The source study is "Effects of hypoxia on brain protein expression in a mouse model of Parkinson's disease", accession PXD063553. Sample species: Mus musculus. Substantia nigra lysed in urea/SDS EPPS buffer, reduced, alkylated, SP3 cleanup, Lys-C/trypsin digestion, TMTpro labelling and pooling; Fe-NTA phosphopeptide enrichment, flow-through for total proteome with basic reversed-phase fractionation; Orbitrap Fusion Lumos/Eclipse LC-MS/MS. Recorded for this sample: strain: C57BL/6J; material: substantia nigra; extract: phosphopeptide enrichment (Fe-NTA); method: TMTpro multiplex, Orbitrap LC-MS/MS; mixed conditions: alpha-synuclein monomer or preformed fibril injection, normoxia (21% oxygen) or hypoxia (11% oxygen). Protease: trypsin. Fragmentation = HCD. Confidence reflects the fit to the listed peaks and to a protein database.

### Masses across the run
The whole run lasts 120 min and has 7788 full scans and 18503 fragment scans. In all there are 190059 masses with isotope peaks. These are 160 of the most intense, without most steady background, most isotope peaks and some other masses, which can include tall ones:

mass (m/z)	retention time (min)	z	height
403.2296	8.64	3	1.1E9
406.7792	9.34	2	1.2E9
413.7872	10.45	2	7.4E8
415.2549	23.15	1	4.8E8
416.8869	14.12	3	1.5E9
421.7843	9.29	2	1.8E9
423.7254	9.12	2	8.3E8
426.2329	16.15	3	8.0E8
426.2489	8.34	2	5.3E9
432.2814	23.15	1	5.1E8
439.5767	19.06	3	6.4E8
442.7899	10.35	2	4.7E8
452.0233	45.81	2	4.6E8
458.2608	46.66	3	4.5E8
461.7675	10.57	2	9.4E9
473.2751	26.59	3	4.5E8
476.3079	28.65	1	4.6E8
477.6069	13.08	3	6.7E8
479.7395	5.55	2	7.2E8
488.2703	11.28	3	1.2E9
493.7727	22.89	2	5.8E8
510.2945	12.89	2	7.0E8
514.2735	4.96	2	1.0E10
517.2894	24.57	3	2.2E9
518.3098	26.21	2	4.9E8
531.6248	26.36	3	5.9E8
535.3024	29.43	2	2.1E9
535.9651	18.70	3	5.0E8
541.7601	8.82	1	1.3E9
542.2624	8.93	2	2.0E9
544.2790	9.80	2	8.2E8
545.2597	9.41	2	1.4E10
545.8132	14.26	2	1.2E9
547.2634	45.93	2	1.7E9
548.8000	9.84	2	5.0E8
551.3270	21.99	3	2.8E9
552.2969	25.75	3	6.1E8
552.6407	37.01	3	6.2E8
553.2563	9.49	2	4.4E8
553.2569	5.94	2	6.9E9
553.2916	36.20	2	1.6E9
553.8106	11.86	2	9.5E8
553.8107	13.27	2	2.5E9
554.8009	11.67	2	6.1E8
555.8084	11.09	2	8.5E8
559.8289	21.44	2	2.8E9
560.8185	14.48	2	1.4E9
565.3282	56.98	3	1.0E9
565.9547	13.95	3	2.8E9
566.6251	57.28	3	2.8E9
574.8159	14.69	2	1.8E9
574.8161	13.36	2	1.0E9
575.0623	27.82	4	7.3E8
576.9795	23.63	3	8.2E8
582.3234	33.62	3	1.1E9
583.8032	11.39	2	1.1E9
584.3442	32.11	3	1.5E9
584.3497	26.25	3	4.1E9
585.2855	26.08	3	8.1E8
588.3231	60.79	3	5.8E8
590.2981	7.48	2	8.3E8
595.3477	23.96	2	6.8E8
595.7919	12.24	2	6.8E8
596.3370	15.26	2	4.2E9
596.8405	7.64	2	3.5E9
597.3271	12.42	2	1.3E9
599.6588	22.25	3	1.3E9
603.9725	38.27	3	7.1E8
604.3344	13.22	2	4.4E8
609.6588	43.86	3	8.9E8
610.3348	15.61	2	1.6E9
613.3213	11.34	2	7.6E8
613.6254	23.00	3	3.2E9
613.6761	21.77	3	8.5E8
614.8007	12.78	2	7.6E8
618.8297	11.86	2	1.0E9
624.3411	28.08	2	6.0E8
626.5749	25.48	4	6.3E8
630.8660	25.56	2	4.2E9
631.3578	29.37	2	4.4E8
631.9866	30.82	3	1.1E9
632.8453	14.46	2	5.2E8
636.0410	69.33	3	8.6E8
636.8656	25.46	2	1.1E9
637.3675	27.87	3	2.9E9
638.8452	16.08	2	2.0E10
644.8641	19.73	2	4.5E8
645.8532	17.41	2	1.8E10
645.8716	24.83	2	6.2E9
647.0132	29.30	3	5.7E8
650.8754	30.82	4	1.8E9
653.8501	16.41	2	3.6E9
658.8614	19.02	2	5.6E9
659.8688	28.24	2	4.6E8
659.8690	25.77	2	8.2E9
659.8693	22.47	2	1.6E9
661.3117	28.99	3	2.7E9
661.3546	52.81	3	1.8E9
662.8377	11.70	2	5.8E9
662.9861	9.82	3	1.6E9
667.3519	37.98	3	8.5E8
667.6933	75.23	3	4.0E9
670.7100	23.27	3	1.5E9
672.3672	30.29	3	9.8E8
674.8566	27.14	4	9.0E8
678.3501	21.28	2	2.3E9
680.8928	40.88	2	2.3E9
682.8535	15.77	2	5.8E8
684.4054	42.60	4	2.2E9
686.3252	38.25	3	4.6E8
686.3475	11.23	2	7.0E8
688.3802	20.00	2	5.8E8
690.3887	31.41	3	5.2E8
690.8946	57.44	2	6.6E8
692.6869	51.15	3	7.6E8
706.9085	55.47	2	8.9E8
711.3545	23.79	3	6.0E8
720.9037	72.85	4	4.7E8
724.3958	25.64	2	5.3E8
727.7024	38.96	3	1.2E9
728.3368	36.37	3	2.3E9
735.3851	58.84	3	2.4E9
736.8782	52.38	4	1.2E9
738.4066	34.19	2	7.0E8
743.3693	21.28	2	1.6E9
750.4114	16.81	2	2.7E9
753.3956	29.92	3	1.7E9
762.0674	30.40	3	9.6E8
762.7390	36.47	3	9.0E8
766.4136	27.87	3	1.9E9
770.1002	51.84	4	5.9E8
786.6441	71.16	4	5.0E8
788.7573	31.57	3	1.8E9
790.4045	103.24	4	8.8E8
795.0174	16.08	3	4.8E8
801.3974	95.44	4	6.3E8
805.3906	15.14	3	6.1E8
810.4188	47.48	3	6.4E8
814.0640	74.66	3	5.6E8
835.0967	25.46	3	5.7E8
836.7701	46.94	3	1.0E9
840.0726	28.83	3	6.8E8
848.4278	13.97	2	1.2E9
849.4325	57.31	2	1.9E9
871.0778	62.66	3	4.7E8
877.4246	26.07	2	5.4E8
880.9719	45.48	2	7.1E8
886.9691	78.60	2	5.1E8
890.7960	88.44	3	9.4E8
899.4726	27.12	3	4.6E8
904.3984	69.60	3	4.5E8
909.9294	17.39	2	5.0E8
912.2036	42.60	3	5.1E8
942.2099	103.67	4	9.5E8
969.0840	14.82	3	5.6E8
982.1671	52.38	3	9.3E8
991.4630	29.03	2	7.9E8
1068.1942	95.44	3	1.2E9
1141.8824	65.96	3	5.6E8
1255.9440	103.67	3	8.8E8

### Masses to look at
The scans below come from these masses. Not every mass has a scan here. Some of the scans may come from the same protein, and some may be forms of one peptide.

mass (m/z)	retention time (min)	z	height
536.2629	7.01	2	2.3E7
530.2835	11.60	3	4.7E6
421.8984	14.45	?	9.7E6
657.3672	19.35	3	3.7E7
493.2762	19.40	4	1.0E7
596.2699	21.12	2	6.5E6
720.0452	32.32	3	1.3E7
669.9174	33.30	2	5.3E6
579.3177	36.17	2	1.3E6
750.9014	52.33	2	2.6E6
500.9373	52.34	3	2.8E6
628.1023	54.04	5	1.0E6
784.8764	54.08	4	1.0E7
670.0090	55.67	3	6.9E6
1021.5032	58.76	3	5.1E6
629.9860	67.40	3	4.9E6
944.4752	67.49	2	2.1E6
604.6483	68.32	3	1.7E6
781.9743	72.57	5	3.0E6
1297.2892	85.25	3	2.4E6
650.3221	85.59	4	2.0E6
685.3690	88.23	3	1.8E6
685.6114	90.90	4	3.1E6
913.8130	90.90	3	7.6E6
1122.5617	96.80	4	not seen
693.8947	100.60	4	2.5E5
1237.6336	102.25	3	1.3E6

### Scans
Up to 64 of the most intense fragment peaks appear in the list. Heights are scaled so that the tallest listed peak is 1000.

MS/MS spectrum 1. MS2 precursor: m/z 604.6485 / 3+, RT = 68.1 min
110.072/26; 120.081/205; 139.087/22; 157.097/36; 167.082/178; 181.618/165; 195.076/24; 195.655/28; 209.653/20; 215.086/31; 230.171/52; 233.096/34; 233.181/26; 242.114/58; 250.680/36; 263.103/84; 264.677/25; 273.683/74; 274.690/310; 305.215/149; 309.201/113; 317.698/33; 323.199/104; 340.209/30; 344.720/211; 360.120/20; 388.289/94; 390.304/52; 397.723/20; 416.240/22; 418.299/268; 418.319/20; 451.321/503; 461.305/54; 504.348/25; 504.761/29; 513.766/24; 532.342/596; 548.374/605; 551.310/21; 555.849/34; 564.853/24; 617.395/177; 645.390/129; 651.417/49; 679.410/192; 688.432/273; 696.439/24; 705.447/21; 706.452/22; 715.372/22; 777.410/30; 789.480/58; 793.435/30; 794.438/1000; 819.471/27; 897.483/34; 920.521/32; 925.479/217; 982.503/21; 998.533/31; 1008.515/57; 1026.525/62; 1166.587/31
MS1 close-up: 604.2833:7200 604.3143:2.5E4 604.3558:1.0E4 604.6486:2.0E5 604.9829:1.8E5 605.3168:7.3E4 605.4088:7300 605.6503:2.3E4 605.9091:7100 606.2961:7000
Annotation:
451.32	y1 +K(tmtpro)
548.37	y2 +P
274.69	y2 2+
715.37	y3 +S(ph)
418.30	b1 +(tmtpro)-L
532.34	b2 +N
679.41	b3 +F
794.44	b4 +D
925.48	b5 +M
1026.53	b6 +T
617.40	y3-H3PO4
309.20	y3-H3PO4 2+
688.43	y4-H3PO4
344.72	y4-H3PO4 2+
789.48	y5-H3PO4
920.52	y6-H3PO4
777.41	b4-NH3
1008.52	b6-H2O
1166.59	b8-H3PO4
390.30	a1
504.35	a2
651.42	a3
897.48	a5
998.53	a6
215.09	internal MT-H2O
233.10	internal MT
263.10	internal FD
120.08	immonium F
305.22	tag ion
Peptide call: (tmtpro)-LNFDMTAS(ph)PK(tmtpro)
Posterior probability: 99%
Competing matches: -

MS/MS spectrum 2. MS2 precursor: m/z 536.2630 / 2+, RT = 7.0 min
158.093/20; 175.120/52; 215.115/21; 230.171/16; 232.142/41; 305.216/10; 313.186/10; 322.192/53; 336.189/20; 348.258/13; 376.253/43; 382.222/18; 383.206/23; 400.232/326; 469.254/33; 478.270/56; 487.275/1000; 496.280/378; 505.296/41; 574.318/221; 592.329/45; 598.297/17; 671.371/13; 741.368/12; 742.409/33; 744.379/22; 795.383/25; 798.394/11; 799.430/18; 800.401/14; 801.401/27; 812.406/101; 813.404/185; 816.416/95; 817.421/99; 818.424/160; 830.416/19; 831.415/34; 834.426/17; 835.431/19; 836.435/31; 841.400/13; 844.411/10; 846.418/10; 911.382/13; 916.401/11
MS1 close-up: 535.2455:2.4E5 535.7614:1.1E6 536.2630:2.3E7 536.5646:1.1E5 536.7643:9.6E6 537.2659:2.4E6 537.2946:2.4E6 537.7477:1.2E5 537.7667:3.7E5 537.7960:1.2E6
Annotation:
175.12	y1 +R
232.14	y2 +G
400.23	y4 +PA
376.25	b1 +(tmtpro)-A
505.30	b2 +E
158.09	y1-NH3
215.12	y2-NH3
382.22	y4-H2O
383.21	y4-NH3
469.25	y5-H3PO4
598.30	y6-H3PO4
574.32	b3-H3PO4
671.37	b4-H3PO4
742.41	b5-H3PO4
799.43	b6-H3PO4
348.26	a1
487.28	precursor-H3PO4 2+
305.22	tag ion
Peptide call: (tmtpro)-AES(ph)PAGR
Posterior probability: 99%
Competing matches: -

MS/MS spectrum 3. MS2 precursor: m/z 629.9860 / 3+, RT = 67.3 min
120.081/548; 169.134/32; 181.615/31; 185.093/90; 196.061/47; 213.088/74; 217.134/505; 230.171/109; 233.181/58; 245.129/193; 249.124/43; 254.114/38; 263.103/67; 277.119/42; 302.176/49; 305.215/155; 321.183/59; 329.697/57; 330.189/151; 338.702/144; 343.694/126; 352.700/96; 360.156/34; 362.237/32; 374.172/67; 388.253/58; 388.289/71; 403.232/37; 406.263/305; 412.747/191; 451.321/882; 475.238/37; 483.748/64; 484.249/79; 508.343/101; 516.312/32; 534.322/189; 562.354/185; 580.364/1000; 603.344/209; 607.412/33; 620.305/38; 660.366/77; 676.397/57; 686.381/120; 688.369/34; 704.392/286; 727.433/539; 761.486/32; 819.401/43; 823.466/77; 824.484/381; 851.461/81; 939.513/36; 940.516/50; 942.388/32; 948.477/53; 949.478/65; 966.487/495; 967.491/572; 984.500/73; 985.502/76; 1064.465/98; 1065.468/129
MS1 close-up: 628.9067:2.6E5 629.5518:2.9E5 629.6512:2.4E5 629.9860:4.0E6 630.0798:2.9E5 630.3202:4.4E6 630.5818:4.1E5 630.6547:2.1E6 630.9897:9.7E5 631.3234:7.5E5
Annotation:
451.32	y1 +K(tmtpro)
580.36	y2 +E
727.43	y3 +F
824.48	y4 +P
412.75	y4 2+
939.51	y5 +D
406.26	b1 +(tmtpro)-T
534.32	b2 +Q
1064.47	b6
562.35	y2-H2O
516.31	b2-H2O
603.34	b3-H3PO4
704.39	b4-H3PO4
851.46	b5-H3PO4
966.49	b6-H3PO4
185.09	internal DP-CO
213.09	internal DP
217.13	internal PF-CO
245.13	internal PF
249.12	internal TF
263.10	internal FD
277.12	internal FE
360.16	internal FDP
374.17	internal PFE
120.08	immonium F
305.22	tag ion
967.49	b6-H3PO4 13C
1065.47	b6 13C
Peptide call: (tmtpro)-TQS(ph)TFDPFEK(tmtpro)
Posterior probability: 98%
Competing matches: -

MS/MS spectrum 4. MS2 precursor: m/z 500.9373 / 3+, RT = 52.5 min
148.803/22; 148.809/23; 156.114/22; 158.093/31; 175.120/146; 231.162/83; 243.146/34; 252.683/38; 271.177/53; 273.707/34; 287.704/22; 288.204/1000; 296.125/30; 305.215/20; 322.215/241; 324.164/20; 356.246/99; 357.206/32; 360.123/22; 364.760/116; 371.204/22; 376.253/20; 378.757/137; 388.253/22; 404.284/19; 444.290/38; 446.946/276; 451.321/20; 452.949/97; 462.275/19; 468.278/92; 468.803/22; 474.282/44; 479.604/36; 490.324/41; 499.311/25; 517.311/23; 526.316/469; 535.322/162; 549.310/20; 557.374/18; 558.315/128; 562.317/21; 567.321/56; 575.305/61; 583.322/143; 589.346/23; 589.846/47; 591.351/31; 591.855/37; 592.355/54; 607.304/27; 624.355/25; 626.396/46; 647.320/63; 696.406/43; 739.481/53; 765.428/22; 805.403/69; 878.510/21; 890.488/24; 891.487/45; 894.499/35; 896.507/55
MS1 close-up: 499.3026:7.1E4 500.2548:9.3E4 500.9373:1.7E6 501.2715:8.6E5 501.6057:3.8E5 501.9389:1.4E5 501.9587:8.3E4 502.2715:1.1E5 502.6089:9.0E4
Annotation:
175.12	y1 +R
288.20	y2 +I
647.32	y5 +PM(ox)D
324.16	y5 2+
231.16	b1 2+ +(tmtpro)-R
287.70	b2 2+ +L
371.20	b3 2+ +S(ph)
607.30	b7 2+
158.09	y1-NH3
271.18	y2-NH3
583.32	y5-CH4SO
696.41	y6-CH4SO
557.37	b2-NH3
322.22	b3-H3PO4 2+
378.76	b4-H3PO4 2+
558.32	b7-H3PO4 2+
468.28	precursor-H3PO4 3+
479.60	precursor-CH4SO 3+
360.12	internal PM(ox)D
305.22	tag ion
Peptide call: (tmtpro)-RLS(ph)LPM(ox)DIR
Posterior probability: 99%
Competing matches: -

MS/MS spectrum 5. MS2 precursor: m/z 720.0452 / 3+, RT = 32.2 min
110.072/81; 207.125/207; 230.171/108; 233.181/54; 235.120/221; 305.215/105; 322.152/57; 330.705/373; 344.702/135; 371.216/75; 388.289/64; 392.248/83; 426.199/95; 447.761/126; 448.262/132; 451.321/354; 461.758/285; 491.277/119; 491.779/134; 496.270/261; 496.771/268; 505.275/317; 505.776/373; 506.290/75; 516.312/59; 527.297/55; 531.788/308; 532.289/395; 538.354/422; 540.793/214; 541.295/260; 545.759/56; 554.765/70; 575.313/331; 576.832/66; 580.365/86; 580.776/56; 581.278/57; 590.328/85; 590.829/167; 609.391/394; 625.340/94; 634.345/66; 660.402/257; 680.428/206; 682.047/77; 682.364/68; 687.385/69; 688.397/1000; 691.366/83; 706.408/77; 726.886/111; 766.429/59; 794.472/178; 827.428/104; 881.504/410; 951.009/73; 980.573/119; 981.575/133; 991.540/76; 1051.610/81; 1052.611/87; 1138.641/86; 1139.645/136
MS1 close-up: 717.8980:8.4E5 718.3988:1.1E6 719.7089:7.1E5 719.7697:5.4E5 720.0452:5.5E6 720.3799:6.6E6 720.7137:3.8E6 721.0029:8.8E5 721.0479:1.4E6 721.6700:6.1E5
Annotation:
451.32	y1 +K(tmtpro)
538.35	y2 +S
609.39	y3 +A
680.43	y4 +A
794.47	y5 +N
881.50	y6 +S
980.57	y7 +V
1051.61	y8 +A
1138.64	y9 +S
392.25	b1 +(tmtpro)-S
506.29	b2 +N
575.31	b3-H3PO4
688.40	b4-H3PO4
461.76	b6-H3PO4 2+
505.28	b7-H3PO4 2+
540.79	b8-H3PO4 2+
580.78	b8-H2O 2+
590.33	b9-H3PO4 2+
687.39	precursor-H3PO4 3+
207.13	internal PH-CO
235.12	internal PH
322.15	internal PHS
110.07	immonium H
305.22	tag ion
505.78	b7-H3PO4 2+ 13C
541.30	b8-H3PO4 2+ 13C
581.28	b8-H2O 2+ 13C
981.58	y7 13C
1052.61	y8 13C
Peptide call: (tmtpro)-SNS(ph)LPHSAVSNAASK(tmtpro)
Posterior probability: 99%
Competing matches: -

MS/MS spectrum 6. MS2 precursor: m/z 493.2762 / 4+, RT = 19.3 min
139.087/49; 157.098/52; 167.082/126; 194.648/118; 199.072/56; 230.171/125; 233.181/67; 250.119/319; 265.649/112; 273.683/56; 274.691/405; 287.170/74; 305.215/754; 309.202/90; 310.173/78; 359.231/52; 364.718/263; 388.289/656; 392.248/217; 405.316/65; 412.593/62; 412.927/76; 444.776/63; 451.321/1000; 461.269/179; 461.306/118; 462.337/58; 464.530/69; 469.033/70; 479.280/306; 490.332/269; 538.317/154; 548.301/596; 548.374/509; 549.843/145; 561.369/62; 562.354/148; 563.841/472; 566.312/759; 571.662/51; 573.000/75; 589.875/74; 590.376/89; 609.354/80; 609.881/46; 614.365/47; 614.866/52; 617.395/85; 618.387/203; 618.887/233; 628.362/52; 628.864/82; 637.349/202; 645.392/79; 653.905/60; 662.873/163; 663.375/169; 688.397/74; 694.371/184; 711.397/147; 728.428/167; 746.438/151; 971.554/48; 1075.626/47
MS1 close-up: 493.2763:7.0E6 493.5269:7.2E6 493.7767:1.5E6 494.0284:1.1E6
Annotation:
451.32	y1 +K(tmtpro)
548.37	y2 +P
274.69	y2 2+
392.25	b1 +(tmtpro)-S
479.28	b2 +S
566.31	b3 +S
637.35	b4 +A
694.37	b5 +G
563.84	b6 2+ +K(tmtpro)
628.36	b7 2+ +E
617.40	y3-H3PO4
309.20	y3-H3PO4 2+
746.44	y4-H3PO4
589.88	y5-H3PO4 2+
618.39	y6-H3PO4 2+
653.91	y7-H3PO4 2+
461.27	b2-H2O
548.30	b3-H2O
662.87	b8-H3PO4 2+
711.40	b9-H3PO4 2+
538.32	a3
609.35	a4
462.34	internal GK(tmtpro)-CO
490.33	internal GK(tmtpro)
561.37	internal AGK(tmtpro)
562.35	internal K(tmtpro)E
305.22	tag ion
590.38	y5-H3PO4 2+ 13C
618.89	y6-H3PO4 2+ 13C
663.38	b8-H3PO4 2+ 13C
Peptide call: (tmtpro)-SSSAGK(tmtpro)ES(ph)PK(tmtpro)
Posterior probability: 99%
Competing matches: -

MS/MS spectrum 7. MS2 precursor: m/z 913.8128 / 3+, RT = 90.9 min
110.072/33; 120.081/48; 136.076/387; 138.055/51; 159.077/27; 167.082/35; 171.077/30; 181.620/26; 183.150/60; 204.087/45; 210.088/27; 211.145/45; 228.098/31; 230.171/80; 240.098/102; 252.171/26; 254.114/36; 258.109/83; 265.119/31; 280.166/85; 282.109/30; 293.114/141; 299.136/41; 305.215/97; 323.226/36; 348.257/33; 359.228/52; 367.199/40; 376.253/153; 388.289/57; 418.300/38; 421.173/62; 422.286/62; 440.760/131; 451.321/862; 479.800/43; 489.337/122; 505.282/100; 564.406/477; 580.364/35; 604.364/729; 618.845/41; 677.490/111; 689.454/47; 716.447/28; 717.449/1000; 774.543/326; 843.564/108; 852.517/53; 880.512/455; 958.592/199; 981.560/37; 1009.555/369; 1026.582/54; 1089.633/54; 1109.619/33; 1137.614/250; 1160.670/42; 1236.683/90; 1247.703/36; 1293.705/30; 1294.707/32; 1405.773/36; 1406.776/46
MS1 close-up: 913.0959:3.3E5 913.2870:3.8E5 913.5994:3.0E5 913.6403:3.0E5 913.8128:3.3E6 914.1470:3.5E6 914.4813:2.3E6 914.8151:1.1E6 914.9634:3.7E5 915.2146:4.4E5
Annotation:
451.32	y1 +K(tmtpro)
564.41	y2 +L
677.49	y3 +L
774.54	y4 +P
376.25	b1 +(tmtpro)-A
489.34	b2 +I
604.36	b3 +D
717.45	b4 +I
880.51	b5 +Y
1009.56	b6 +E
1137.61	b7 +Q
1236.68	b8 +V
1293.71	b9 +G
843.56	y5-H3PO4
422.29	y5-H3PO4 2+
958.59	y6-H3PO4
479.80	y6-H3PO4 2+
1089.63	y7-H3PO4
1160.67	y8-H3PO4
1247.70	y9-H3PO4
1405.77	y11-H3PO4
348.26	a1
689.45	a4
852.52	a5
981.56	a6
1109.62	a7
159.08	internal GT
183.15	internal PL-CO
211.15	internal PL
240.10	internal EQ-H2O
258.11	internal EQ
265.12	internal YE-CO
293.11	internal YE
421.17	internal YEQ
136.08	immonium Y
305.22	tag ion
1294.71	b9 13C
1406.78	y11-H3PO4 13C
Peptide call: (tmtpro)-AIDIYEQVGTSAMDS(ph)PLLK(tmtpro)
Posterior probability: 99%
Competing matches: -

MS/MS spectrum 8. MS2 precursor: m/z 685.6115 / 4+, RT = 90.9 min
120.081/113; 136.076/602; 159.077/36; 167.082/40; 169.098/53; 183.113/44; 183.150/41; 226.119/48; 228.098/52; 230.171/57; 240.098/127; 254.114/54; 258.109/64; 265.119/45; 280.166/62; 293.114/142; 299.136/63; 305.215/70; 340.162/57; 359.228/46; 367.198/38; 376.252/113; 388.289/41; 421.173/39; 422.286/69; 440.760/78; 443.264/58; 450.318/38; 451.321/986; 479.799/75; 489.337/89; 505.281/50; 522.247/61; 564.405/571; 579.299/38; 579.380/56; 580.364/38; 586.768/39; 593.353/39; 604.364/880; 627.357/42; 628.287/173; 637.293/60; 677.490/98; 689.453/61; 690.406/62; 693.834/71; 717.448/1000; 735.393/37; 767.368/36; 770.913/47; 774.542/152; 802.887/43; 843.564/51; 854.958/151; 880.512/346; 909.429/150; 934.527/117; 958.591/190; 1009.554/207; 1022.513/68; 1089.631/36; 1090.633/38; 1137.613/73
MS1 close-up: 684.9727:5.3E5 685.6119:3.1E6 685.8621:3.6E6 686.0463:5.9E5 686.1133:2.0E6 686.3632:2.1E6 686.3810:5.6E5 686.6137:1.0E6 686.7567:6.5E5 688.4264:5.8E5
The same neutral mass as scan 7, in a different charge state and at about the same time. The peaks in common include that scan's b4, b5, b6, b7, y1, y2, y3 and y4.
Annotation:
451.32	y1 +K(tmtpro)
564.41	y2 +L
677.49	y3 +L
774.54	y4 +P
376.25	b1 +(tmtpro)-A
489.34	b2 +I
604.36	b3 +D
717.45	b4 +I
880.51	b5 +Y
1009.55	b6 +E
1137.61	b7 +Q
843.56	y5-H3PO4
422.29	y5-H3PO4 2+
958.59	y6-H3PO4
479.80	y6-H3PO4 2+
1089.63	y7-H3PO4
689.45	a4
159.08	internal GT
240.10	internal EQ-H2O
258.11	internal EQ
265.12	internal YE-CO
293.11	internal YE
421.17	internal YEQ
136.08	immonium Y
305.22	tag ion
1090.63	y7-H3PO4 13C
Peptide call: (tmtpro)-AIDIYEQVGTSAMDS(ph)PLLK(tmtpro)
Posterior probability: 99%
Competing matches: -

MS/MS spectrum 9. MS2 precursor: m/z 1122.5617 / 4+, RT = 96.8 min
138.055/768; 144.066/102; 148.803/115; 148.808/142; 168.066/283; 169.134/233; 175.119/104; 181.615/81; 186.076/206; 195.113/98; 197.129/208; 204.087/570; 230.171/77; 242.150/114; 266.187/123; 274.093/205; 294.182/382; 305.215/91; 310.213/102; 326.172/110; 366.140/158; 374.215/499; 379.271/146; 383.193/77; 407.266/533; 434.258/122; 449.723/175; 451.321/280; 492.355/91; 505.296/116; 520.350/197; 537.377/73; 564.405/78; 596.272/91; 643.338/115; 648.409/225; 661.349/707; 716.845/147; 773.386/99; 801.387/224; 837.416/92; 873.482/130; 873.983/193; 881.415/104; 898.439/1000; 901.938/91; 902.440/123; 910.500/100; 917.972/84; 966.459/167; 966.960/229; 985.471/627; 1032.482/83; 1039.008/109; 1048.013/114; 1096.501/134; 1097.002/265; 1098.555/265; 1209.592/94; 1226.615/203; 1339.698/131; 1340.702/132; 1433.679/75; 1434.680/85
Annotation:
175.12	y1 +R
374.22	y4 +AGA
801.39	y8
898.44	y9 +P
449.72	y9 2+
985.47	y10 +S
1098.56	y11 +L
1226.62	y12 +Q
1339.70	y13 +I
873.48	y17 2+
434.26	b1 +(tmtpro)-E
505.30	b2 +A
596.27	b8 2+
716.85	b10 2+ +IQ
773.39	b11 2+ +L
837.42	b12 2+ +Q
901.94	b13 2+ +E
966.46	b14 2+ +E
1096.50	b16 2+ +ME
881.42	y9-NH3
1209.59	y12-NH3
661.35	b4-H3PO4
169.13	internal PV-CO
195.11	internal PP
197.13	internal PV
242.15	internal IQ
294.18	internal PPV
310.21	internal PVL
326.17	internal EPV
383.19	internal PVEG
407.27	internal PPVL
520.35	internal PPVLI
648.41	internal PPVLIQ
305.22	tag ion
873.98	y17 2+ 13C
902.44	b13 2+ 13C
966.96	b14 2+ 13C
1097.00	b16 2+ 13C
1340.70	y13 13C
Peptide call: (tmtpro)-EASS(ph)PPTHIQLQEEMEPVEGPAPPVLIQLSPPNTDAGAR
Posterior probability: 65%
Competing matches: (tmtpro)-EAS(ph)SPPTHIQLQEEMEPVEGPAPPVLIQLSPPNTDAGAR, probability 35%
The doubt is over which residue is modified.

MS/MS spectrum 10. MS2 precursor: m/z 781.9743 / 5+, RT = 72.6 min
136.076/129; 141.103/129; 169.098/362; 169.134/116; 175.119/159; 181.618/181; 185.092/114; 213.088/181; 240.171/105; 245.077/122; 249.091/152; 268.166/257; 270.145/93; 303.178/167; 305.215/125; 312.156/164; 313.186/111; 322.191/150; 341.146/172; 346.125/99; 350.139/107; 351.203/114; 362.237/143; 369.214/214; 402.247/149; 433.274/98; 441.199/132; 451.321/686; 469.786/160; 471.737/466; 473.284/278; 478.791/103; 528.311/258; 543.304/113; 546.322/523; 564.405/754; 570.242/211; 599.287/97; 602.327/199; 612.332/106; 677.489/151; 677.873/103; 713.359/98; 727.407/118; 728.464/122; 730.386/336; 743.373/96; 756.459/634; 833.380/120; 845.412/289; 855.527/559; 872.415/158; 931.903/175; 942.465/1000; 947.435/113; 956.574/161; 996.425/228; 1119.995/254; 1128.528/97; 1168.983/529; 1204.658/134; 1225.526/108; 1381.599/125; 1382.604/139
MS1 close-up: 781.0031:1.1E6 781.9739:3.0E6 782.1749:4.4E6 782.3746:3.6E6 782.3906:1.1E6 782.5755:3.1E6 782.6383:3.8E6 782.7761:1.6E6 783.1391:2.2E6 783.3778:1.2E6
Annotation:
175.12	y1 +R
303.18	y2 +Q
402.25	y3 +V
473.28	y4 +A
602.33	y5 +E
730.39	y6 +Q
845.41	y7 +D
942.47	y8 +P
471.74	y8 2+
1128.53	y10 +GE
362.24	b1 +(tmtpro)-G
546.32	b3 +PS
756.46	b5 +PL
855.53	b6 +V
956.57	b7 +T
713.36	y6-NH3
528.31	b3-H2O
728.46	a5
141.10	internal PA-CO
169.10	internal PA
185.09	internal PS
213.09	internal PD
245.08	internal DE
249.09	internal TM(ox)
268.17	internal PAV
312.16	internal PVD
341.15	internal PDQ
346.13	internal EES
369.21	internal PAVT
441.20	internal PVDE
570.24	internal PVDEE
305.22	tag ion
Peptide call: (tmtpro)-GPSPLVTM(ox)T(ph)PAVPAVTPVDEESSDGEPDQEAVQR
Posterior probability: 65%
Competing matches: (tmtpro)-GPSPLVTM(ox)TPAVPAVT(ph)PVDEESSDGEPDQEAVQR, probability 10%; (tmtpro)-GPSPLVTM(ox)TPAVPAVTPVDEES(ph)SDGEPDQEAVQR, probability 5%; (tmtpro)-GPSPLVTM(ox)TPAVPAVTPVDEESS(ph)DGEPDQEAVQR, probability 5%
The doubt is over which residue is modified.

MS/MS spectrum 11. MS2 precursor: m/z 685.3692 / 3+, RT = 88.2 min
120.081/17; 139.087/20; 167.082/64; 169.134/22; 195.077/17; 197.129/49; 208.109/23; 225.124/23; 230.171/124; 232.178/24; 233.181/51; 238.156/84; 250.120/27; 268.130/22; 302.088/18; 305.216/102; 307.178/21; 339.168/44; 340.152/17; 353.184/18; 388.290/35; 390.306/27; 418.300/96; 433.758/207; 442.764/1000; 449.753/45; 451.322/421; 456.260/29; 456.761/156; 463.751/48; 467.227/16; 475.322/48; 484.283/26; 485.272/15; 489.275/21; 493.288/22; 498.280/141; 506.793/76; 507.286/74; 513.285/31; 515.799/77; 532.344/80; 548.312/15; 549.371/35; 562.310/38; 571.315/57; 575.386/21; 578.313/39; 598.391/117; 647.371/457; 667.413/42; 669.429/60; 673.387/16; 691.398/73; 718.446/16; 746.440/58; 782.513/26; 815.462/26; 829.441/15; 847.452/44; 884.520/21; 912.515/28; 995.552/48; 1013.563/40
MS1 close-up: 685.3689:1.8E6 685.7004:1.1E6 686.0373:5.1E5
Annotation:
451.32	y1 +K(tmtpro)
598.39	y2 +F
669.43	y3 +A
782.51	y4 +L
578.31	b3 +(tmtpro)-DAS
691.40	b4 +L
673.39	b4-H2O
847.45	b6-H3PO4
120.08	immonium F
305.22	tag ion
Peptide call: (tmtpro)-DASLSS(ph)PVMLAFK(tmtpro)
Posterior probability: 80%
Competing matches: (tmtpro)-DASLS(ph)SPVMLAFK(tmtpro), probability 20%
The doubt is over which residue is modified.

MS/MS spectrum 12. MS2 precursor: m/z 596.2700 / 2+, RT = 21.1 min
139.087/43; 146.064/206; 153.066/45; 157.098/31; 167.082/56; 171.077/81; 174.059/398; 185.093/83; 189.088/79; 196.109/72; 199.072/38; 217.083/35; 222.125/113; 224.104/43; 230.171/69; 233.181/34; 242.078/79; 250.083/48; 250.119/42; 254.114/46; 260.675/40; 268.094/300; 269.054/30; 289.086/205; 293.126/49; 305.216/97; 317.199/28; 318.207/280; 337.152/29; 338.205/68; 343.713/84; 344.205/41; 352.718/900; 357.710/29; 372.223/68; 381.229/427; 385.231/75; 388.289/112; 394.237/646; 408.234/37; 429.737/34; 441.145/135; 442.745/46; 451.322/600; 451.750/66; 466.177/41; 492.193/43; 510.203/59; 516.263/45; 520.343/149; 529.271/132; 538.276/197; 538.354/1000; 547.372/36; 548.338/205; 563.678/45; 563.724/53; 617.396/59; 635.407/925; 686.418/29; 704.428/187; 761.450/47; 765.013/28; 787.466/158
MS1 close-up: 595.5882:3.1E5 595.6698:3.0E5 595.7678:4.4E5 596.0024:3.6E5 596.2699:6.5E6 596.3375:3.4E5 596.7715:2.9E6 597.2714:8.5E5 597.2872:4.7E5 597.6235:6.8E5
Annotation:
451.32	y1 +K(tmtpro)
538.35	y2 +S
635.41	y3 +P
174.06	b1 +(ac)-M
289.09	b2 +D
520.34	y2-H2O
617.40	y3-H2O
704.43	y4-H3PO4
352.72	y4-H3PO4 2+
146.06	a1
157.10	internal PS-CO
167.08	internal PS-H2O
185.09	internal PS
189.09	internal DT-CO
199.07	internal DT-H2O
217.08	internal DT
269.05	internal TS(ph)
305.22	tag ion
Peptide call: (ac)-MDTS(ph)PSK(tmtpro)
Posterior probability: 99%
Competing matches: -

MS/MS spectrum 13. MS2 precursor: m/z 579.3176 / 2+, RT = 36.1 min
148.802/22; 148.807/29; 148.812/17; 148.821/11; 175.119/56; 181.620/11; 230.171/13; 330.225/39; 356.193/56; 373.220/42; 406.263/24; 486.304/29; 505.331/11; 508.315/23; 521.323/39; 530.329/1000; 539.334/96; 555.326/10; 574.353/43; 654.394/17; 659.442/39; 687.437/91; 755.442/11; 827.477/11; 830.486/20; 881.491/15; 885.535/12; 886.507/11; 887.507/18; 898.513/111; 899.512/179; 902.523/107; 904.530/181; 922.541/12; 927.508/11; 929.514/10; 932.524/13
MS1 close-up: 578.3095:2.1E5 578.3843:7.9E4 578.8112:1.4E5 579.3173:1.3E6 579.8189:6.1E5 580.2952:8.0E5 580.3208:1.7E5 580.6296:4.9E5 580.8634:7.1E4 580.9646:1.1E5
Annotation:
175.12	y1 +R
373.22	y3 +PT
486.30	y4 +L
406.26	b1 +(tmtpro)-T
505.33	b2 +V
356.19	y3-NH3
555.33	y5-H3PO4
654.39	y6-H3PO4
574.35	b3-H3PO4
687.44	b4-H3PO4
885.54	b6-H3PO4
530.33	precursor-H3PO4 2+
Peptide call: (tmtpro)-TVS(ph)LPTR
Posterior probability: 99%
Competing matches: -

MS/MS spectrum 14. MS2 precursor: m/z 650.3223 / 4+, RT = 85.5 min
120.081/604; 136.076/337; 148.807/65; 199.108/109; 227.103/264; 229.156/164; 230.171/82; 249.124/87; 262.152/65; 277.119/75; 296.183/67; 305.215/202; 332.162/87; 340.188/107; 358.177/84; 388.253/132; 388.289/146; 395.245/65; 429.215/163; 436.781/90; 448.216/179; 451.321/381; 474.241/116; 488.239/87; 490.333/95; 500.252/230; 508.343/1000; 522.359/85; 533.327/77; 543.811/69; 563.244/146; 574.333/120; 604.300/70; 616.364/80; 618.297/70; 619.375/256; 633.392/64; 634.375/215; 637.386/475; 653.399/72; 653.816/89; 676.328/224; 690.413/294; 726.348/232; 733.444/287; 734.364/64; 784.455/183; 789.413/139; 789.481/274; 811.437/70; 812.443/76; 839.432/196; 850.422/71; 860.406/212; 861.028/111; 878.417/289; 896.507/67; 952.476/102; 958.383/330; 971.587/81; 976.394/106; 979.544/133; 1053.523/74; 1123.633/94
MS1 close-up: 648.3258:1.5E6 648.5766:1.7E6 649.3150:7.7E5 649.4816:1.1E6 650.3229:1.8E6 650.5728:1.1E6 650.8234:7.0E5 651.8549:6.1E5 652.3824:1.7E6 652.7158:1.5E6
Annotation:
451.32	y1 +K(tmtpro)
508.34	y2 +G
637.39	y3 +E
784.46	y4 +F
1123.63	y7 +PEL
976.39	b5
490.33	y2-H2O
619.38	y3-H2O
574.33	b2-H3PO4
734.36	b3-H3PO4
878.42	b5-H3PO4
958.38	b5-H2O
332.16	internal PYA
340.19	internal PEL
358.18	internal PPY
429.22	internal PPYA
500.25	internal PPYAA
120.08	immonium F
136.08	immonium Y
305.22	tag ion
Peptide call: (tmtpro)-T(ph)WC(cam)GSPPYAAPELFEGK(tmtpro)
Posterior probability: 98%
Competing matches: -

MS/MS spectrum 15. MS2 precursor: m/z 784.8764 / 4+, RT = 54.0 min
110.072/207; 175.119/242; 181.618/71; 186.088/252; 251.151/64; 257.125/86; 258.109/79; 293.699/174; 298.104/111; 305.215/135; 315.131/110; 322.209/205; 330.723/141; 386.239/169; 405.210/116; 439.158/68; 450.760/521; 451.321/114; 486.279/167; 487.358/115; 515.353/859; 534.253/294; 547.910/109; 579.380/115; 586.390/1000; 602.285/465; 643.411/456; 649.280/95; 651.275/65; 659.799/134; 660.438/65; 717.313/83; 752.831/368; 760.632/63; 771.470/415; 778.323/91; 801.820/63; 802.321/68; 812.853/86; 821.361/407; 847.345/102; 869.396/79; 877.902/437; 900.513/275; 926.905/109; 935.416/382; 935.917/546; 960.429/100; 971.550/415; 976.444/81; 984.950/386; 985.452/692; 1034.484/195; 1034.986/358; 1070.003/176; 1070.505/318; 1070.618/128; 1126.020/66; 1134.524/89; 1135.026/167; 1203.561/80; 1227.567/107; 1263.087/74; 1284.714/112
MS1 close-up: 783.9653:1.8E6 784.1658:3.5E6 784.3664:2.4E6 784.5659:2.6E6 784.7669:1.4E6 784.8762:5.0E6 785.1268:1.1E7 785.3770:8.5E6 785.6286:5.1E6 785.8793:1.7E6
Annotation:
175.12	y1 +R
405.21	y3 +TE
534.25	y4 +E
649.28	y5 +D
778.32	y6 +E
651.28	y10 2+
801.82	y13 2+ +ADD
515.35	b2 +(tmtpro)-PL
586.39	b3 +A
643.41	b4 +G
771.47	b5 +Q
900.51	b6 +E
971.55	b7 +A
1070.62	b8 +V
1284.71	b10 +VD
847.35	y7-H3PO4
960.43	y8-H3PO4
1203.56	y10-H3PO4
602.29	y10-H3PO4 2+
659.80	y11-H3PO4 2+
717.31	y12-H3PO4 2+
752.83	y13-H3PO4 2+
821.36	y14-H3PO4 2+
877.90	y15-H3PO4 2+
935.42	y16-H3PO4 2+
984.95	y17-H3PO4 2+
1034.48	y18-H3PO4 2+
1070.00	y19-H3PO4 2+
1134.52	y20-H3PO4 2+
487.36	a2
186.09	internal GQ
251.15	internal LH
257.13	internal AGQ
258.11	internal QE
315.13	internal GQE
439.16	internal HADD
110.07	immonium H
305.22	tag ion
802.32	y13 2+ 13C
935.92	y16-H3PO4 2+ 13C
985.45	y17-H3PO4 2+ 13C
1034.99	y18-H3PO4 2+ 13C
1070.51	y19-H3PO4 2+ 13C
1135.03	y20-H3PO4 2+ 13C
Peptide call: (tmtpro)-PLAGQEAVVDLHADDSRIS(ph)EDETER
Posterior probability: 85%
Competing matches: (tmtpro)-PLAGQEAVVDLHADDS(ph)RISEDETER, probability 15%
The doubt is over which residue is modified.

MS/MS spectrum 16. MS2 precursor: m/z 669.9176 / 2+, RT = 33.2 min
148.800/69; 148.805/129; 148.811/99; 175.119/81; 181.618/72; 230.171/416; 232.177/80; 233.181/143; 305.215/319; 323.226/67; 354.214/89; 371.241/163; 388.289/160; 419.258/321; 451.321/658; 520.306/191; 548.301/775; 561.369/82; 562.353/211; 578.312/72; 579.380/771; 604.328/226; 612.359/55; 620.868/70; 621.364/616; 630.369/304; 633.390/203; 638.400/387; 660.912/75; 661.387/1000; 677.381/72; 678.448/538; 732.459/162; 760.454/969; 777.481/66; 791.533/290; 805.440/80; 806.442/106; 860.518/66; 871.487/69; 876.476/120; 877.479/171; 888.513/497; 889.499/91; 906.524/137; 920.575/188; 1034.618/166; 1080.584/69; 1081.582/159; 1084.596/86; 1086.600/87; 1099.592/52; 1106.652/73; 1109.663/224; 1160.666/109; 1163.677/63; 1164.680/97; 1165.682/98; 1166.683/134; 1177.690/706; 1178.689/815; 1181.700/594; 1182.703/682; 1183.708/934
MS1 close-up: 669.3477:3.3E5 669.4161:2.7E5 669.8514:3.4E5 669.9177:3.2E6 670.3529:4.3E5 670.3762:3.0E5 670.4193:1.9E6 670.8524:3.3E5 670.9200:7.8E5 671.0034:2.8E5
Annotation: no ion series assigned
Peptide call: no reliable match

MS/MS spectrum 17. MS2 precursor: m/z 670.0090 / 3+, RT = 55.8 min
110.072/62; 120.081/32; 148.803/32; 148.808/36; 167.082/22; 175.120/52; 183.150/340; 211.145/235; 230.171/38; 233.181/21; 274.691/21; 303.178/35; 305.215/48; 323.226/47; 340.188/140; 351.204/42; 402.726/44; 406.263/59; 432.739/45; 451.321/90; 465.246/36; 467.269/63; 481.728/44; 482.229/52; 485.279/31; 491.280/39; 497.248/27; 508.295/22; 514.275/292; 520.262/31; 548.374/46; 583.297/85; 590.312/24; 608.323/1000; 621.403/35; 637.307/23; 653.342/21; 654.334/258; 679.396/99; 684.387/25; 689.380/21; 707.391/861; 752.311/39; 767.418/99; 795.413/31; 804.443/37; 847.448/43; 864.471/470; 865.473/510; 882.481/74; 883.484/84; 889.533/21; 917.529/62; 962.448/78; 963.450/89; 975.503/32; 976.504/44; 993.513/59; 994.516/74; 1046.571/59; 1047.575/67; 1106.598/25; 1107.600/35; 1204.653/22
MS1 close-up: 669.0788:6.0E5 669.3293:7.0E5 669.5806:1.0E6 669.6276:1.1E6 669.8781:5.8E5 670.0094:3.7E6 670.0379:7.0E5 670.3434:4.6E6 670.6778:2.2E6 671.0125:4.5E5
Annotation:
175.12	y1 +R
303.18	y2 +Q
514.28	y4 +PN
752.31	y6 +AS(ph)
962.45	y8 +PL
481.73	y8 2+
406.26	b1 +(tmtpro)-T
608.32	b3 +SD
707.39	b4 +V
804.44	b5 +P
917.53	b6 +L
1046.57	b7 +E
497.25	y4-NH3
583.30	y5-H3PO4
654.33	y6-H3PO4
767.42	y7-H3PO4
864.47	y8-H3PO4
432.74	y8-H3PO4 2+
993.51	y9-H3PO4
1106.60	y10-H3PO4
590.31	b3-H2O
689.38	b4-H2O
679.40	a4
889.53	a6
183.15	internal PL-CO
211.15	internal PL
340.19	internal PLE
305.22	tag ion
482.23	y8 2+ 13C
865.47	y8-H3PO4 13C
963.45	y8 13C
994.52	y9-H3PO4 13C
1047.58	b7 13C
1107.60	y10-H3PO4 13C
Peptide call: (tmtpro)-TSDVPLEPLAS(ph)PNQR
Posterior probability: 99%
Competing matches: -

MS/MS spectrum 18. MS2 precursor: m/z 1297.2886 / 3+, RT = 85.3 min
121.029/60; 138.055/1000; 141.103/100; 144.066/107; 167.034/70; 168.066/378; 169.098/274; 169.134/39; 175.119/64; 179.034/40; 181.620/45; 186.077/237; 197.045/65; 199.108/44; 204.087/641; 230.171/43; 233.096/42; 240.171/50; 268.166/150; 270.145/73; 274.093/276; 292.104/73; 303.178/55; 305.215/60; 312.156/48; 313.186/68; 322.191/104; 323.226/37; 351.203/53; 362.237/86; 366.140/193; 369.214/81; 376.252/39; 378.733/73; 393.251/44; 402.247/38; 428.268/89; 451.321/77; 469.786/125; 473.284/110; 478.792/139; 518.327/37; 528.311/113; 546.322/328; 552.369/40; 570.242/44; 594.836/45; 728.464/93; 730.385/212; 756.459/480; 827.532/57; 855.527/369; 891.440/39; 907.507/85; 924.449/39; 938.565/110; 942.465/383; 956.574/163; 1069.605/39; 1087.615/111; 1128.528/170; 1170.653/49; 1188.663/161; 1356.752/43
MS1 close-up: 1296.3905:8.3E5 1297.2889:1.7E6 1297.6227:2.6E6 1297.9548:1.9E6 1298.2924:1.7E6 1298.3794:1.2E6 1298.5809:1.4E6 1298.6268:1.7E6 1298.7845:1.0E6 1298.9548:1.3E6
Annotation:
175.12	y1 +R
303.18	y2 +Q
402.25	y3 +V
473.28	y4 +A
730.39	y6 +QE
942.47	y8 +PD
1128.53	y10 +GE
362.24	b1 +(tmtpro)-G
546.32	b3 +PS
756.46	b5 +PL
855.53	b6 +V
956.57	b7 +T
1087.62	b8 +M
1188.66	b9 +T
1356.75	b11 +PA
924.45	y8-H2O
528.31	b3-H2O
938.57	b7-H2O
1069.61	b8-H2O
1170.65	b9-H2O
518.33	a3
728.46	a5
827.53	a6
268.17	internal PAV
270.15	internal TPA
312.16	internal PVD
369.21	internal TPAV
570.24	internal PVDEE
305.22	tag ion
Peptide call: (tmtpro)-GPSPLVTMTPAVPAVTPVDEESS(ph)DGEPDQEAVQR
Posterior probability: 35%
Competing matches: (tmtpro)-GPSPLVTMTPAVPAVTPVDEES(ph)SDGEPDQEAVQR, probability 30%; (tmtpro)-GPSPLVTMTPAVPAVT(ph)PVDEESSDGEPDQEAVQR, probability 25%
The doubt is over which residue is modified.

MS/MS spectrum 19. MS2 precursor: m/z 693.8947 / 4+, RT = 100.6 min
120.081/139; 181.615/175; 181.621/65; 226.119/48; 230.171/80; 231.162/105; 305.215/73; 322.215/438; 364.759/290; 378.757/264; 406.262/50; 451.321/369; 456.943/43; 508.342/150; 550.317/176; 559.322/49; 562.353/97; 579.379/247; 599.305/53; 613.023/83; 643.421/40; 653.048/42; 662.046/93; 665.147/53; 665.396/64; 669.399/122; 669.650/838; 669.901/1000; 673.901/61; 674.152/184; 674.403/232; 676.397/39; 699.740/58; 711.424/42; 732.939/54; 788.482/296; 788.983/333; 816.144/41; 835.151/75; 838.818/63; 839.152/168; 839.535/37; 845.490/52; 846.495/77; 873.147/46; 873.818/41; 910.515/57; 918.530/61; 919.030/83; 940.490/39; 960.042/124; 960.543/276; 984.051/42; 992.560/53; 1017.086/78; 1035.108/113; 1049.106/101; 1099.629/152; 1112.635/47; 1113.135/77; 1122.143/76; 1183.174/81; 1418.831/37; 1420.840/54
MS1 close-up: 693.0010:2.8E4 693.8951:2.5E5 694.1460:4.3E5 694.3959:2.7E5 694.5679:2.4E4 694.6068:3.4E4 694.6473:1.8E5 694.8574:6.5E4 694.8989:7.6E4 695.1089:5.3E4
Annotation:
451.32	y1 +K(tmtpro)
579.38	y2 +Q
839.54	y4 +FL
788.48	y10 2+
960.04	y13 2+ +PMD
231.16	b1 2+ +(tmtpro)-R
599.31	b7 2+
562.35	y2-NH3
643.42	b3-H3PO4
322.22	b3-H3PO4 2+
378.76	b4-H3PO4 2+
1099.63	b7-H3PO4
550.32	b7-H3PO4 2+
918.53	b13-H3PO4 2+
1112.64	b16-H3PO4 2+
669.40	precursor-H3PO4 4+
120.08	immonium F
305.22	tag ion
788.98	y10 2+ 13C
919.03	b13-H3PO4 2+ 13C
960.54	y13 2+ 13C
1113.14	b16-H3PO4 2+ 13C
Peptide call: (tmtpro)-RLS(ph)LPMDIRLPQEFLQK(tmtpro)
Posterior probability: 90%
Competing matches: -

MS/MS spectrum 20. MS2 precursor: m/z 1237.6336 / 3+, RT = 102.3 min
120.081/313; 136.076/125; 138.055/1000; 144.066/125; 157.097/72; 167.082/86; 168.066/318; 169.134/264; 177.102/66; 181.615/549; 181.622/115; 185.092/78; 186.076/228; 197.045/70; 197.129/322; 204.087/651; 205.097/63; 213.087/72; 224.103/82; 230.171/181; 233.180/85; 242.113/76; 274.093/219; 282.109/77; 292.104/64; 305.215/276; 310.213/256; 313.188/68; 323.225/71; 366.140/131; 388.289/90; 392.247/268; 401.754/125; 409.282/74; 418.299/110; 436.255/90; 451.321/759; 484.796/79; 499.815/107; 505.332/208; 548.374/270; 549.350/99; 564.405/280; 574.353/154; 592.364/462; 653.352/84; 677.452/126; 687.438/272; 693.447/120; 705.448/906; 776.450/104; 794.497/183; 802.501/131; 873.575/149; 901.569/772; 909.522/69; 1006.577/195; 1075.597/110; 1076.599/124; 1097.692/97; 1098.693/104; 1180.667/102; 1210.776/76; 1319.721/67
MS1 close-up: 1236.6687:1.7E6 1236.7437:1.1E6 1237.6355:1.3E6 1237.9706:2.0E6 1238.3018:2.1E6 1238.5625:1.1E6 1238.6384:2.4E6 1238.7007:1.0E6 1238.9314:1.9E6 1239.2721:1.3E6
Annotation:
451.32	y1 +K(tmtpro)
564.41	y2 +L
693.45	y3 +E
794.50	y4 +T
909.52	y5 +D
1006.58	y6 +P
392.25	b1 +(tmtpro)-S
505.33	b2 +I
592.36	b3 +S
705.45	b4 +L
802.50	b5 +P
901.57	b6 +V
1097.69	b8 +PV
1210.78	b9 +L
1075.60	y7-H3PO4
574.35	b3-H2O
687.44	b4-H2O
677.45	a4
873.58	a6
310.21	internal LPV
409.28	internal VPVL
653.35	internal PVLVED
136.08	immonium Y
305.22	tag ion
1076.60	y7-H3PO4 13C
1098.69	b8 13C
Peptide call: (tmtpro)-SISLPVPVLVEDTSSSSEYGSVS(ph)PDTELK(tmtpro)
Posterior probability: 85%
Competing matches: other, probability 15%

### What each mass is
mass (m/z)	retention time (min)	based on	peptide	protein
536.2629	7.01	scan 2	(tmtpro)-AES(ph)PAGR	Acin1
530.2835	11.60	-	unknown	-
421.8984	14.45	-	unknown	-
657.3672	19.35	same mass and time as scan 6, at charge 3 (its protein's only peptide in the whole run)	(tmtpro)-SSSAGK(tmtpro)ES(ph)PK(tmtpro)	Cdk14 (rests on one peptide)
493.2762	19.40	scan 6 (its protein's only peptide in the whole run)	(tmtpro)-SSSAGK(tmtpro)ES(ph)PK(tmtpro)	Cdk14 (rests on one peptide)
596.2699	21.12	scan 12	(ac)-MDTS(ph)PSK(tmtpro)	Slc35g2
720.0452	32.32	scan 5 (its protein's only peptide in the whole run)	(tmtpro)-SNS(ph)LPHSAVSNAASK(tmtpro)	Wdr20 (rests on one peptide)
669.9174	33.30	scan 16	unknown	-
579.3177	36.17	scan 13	(tmtpro)-TVS(ph)LPTR	Kif21b
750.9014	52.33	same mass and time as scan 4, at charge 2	(tmtpro)-RLS(ph)LPM(ox)DIR	Cdk18
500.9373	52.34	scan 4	(tmtpro)-RLS(ph)LPM(ox)DIR	Cdk18
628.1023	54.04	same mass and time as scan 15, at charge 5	(tmtpro)-PLAGQEAVVDLHADDSRIS(ph)EDETER (site uncertain)	Acin1
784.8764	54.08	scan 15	(tmtpro)-PLAGQEAVVDLHADDSRIS(ph)EDETER (site uncertain)	Acin1
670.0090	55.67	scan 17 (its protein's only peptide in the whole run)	(tmtpro)-TSDVPLEPLAS(ph)PNQR	Fam171a1 (rests on one peptide)
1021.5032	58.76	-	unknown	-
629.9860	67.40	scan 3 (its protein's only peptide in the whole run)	(tmtpro)-TQS(ph)TFDPFEK(tmtpro)	Cdk14 (rests on one peptide)
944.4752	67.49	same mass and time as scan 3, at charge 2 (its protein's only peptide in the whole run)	(tmtpro)-TQS(ph)TFDPFEK(tmtpro)	Cdk14 (rests on one peptide)
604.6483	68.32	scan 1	(tmtpro)-LNFDMTAS(ph)PK(tmtpro)	Zmynd8
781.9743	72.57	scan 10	(tmtpro)-GPSPLVTM(ox)T(ph)PAVPAVTPVDEESSDGEPDQEAVQR (site uncertain)	Sik3
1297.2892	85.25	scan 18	(tmtpro)-GPSPLVTMTPAVPAVTPVDEESS(ph)DGEPDQEAVQR (site uncertain)	Sik3
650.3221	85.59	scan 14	(tmtpro)-T(ph)WC(cam)GSPPYAAPELFEGK(tmtpro)	Sik3
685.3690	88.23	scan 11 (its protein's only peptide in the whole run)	(tmtpro)-DASLSS(ph)PVMLAFK(tmtpro) (site uncertain)	Tsnax (rests on one peptide)
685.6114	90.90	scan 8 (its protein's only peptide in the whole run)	(tmtpro)-AIDIYEQVGTSAMDS(ph)PLLK(tmtpro)	Napa (rests on one peptide)
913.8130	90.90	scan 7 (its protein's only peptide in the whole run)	(tmtpro)-AIDIYEQVGTSAMDS(ph)PLLK(tmtpro)	Napa (rests on one peptide)
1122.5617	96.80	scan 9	(tmtpro)-EASS(ph)PPTHIQLQEEMEPVEGPAPPVLIQLSPPNTDAGAR (site uncertain)	Acin1
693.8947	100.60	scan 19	(tmtpro)-RLS(ph)LPMDIRLPQEFLQK(tmtpro)	Cdk18
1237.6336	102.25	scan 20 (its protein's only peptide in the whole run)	(tmtpro)-SISLPVPVLVEDTSSSSEYGSVS(ph)PDTELK(tmtpro)	Map3k5 (rests on one peptide)

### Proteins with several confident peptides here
- Scans 2, 9 and 15: 3 peptides of Apoptotic chromatin condensation inducer in the nucleus (Acin1, Q9JIX8). These scans cover residues 425-463, 489-495 and 880-904 of its 1338 residues.
- Scans 3 and 6: 2 peptides of Cyclin-dependent kinase 14 (Cdk14, O35495). These scans cover residues 76-85 and 105-114 of its 469 residues.
- Scans 4 and 19: 2 peptides of Cyclin-dependent kinase 18 (Cdk18, Q04899). These scans cover residues 73-89 of its 451 residues.
- Scans 10, 14 and 18: 2 peptides of Serine/threonine-protein kinase SIK3 (Sik3, Q6P4S6). These scans cover residues 221-237 and 570-603 of its 1369 residues.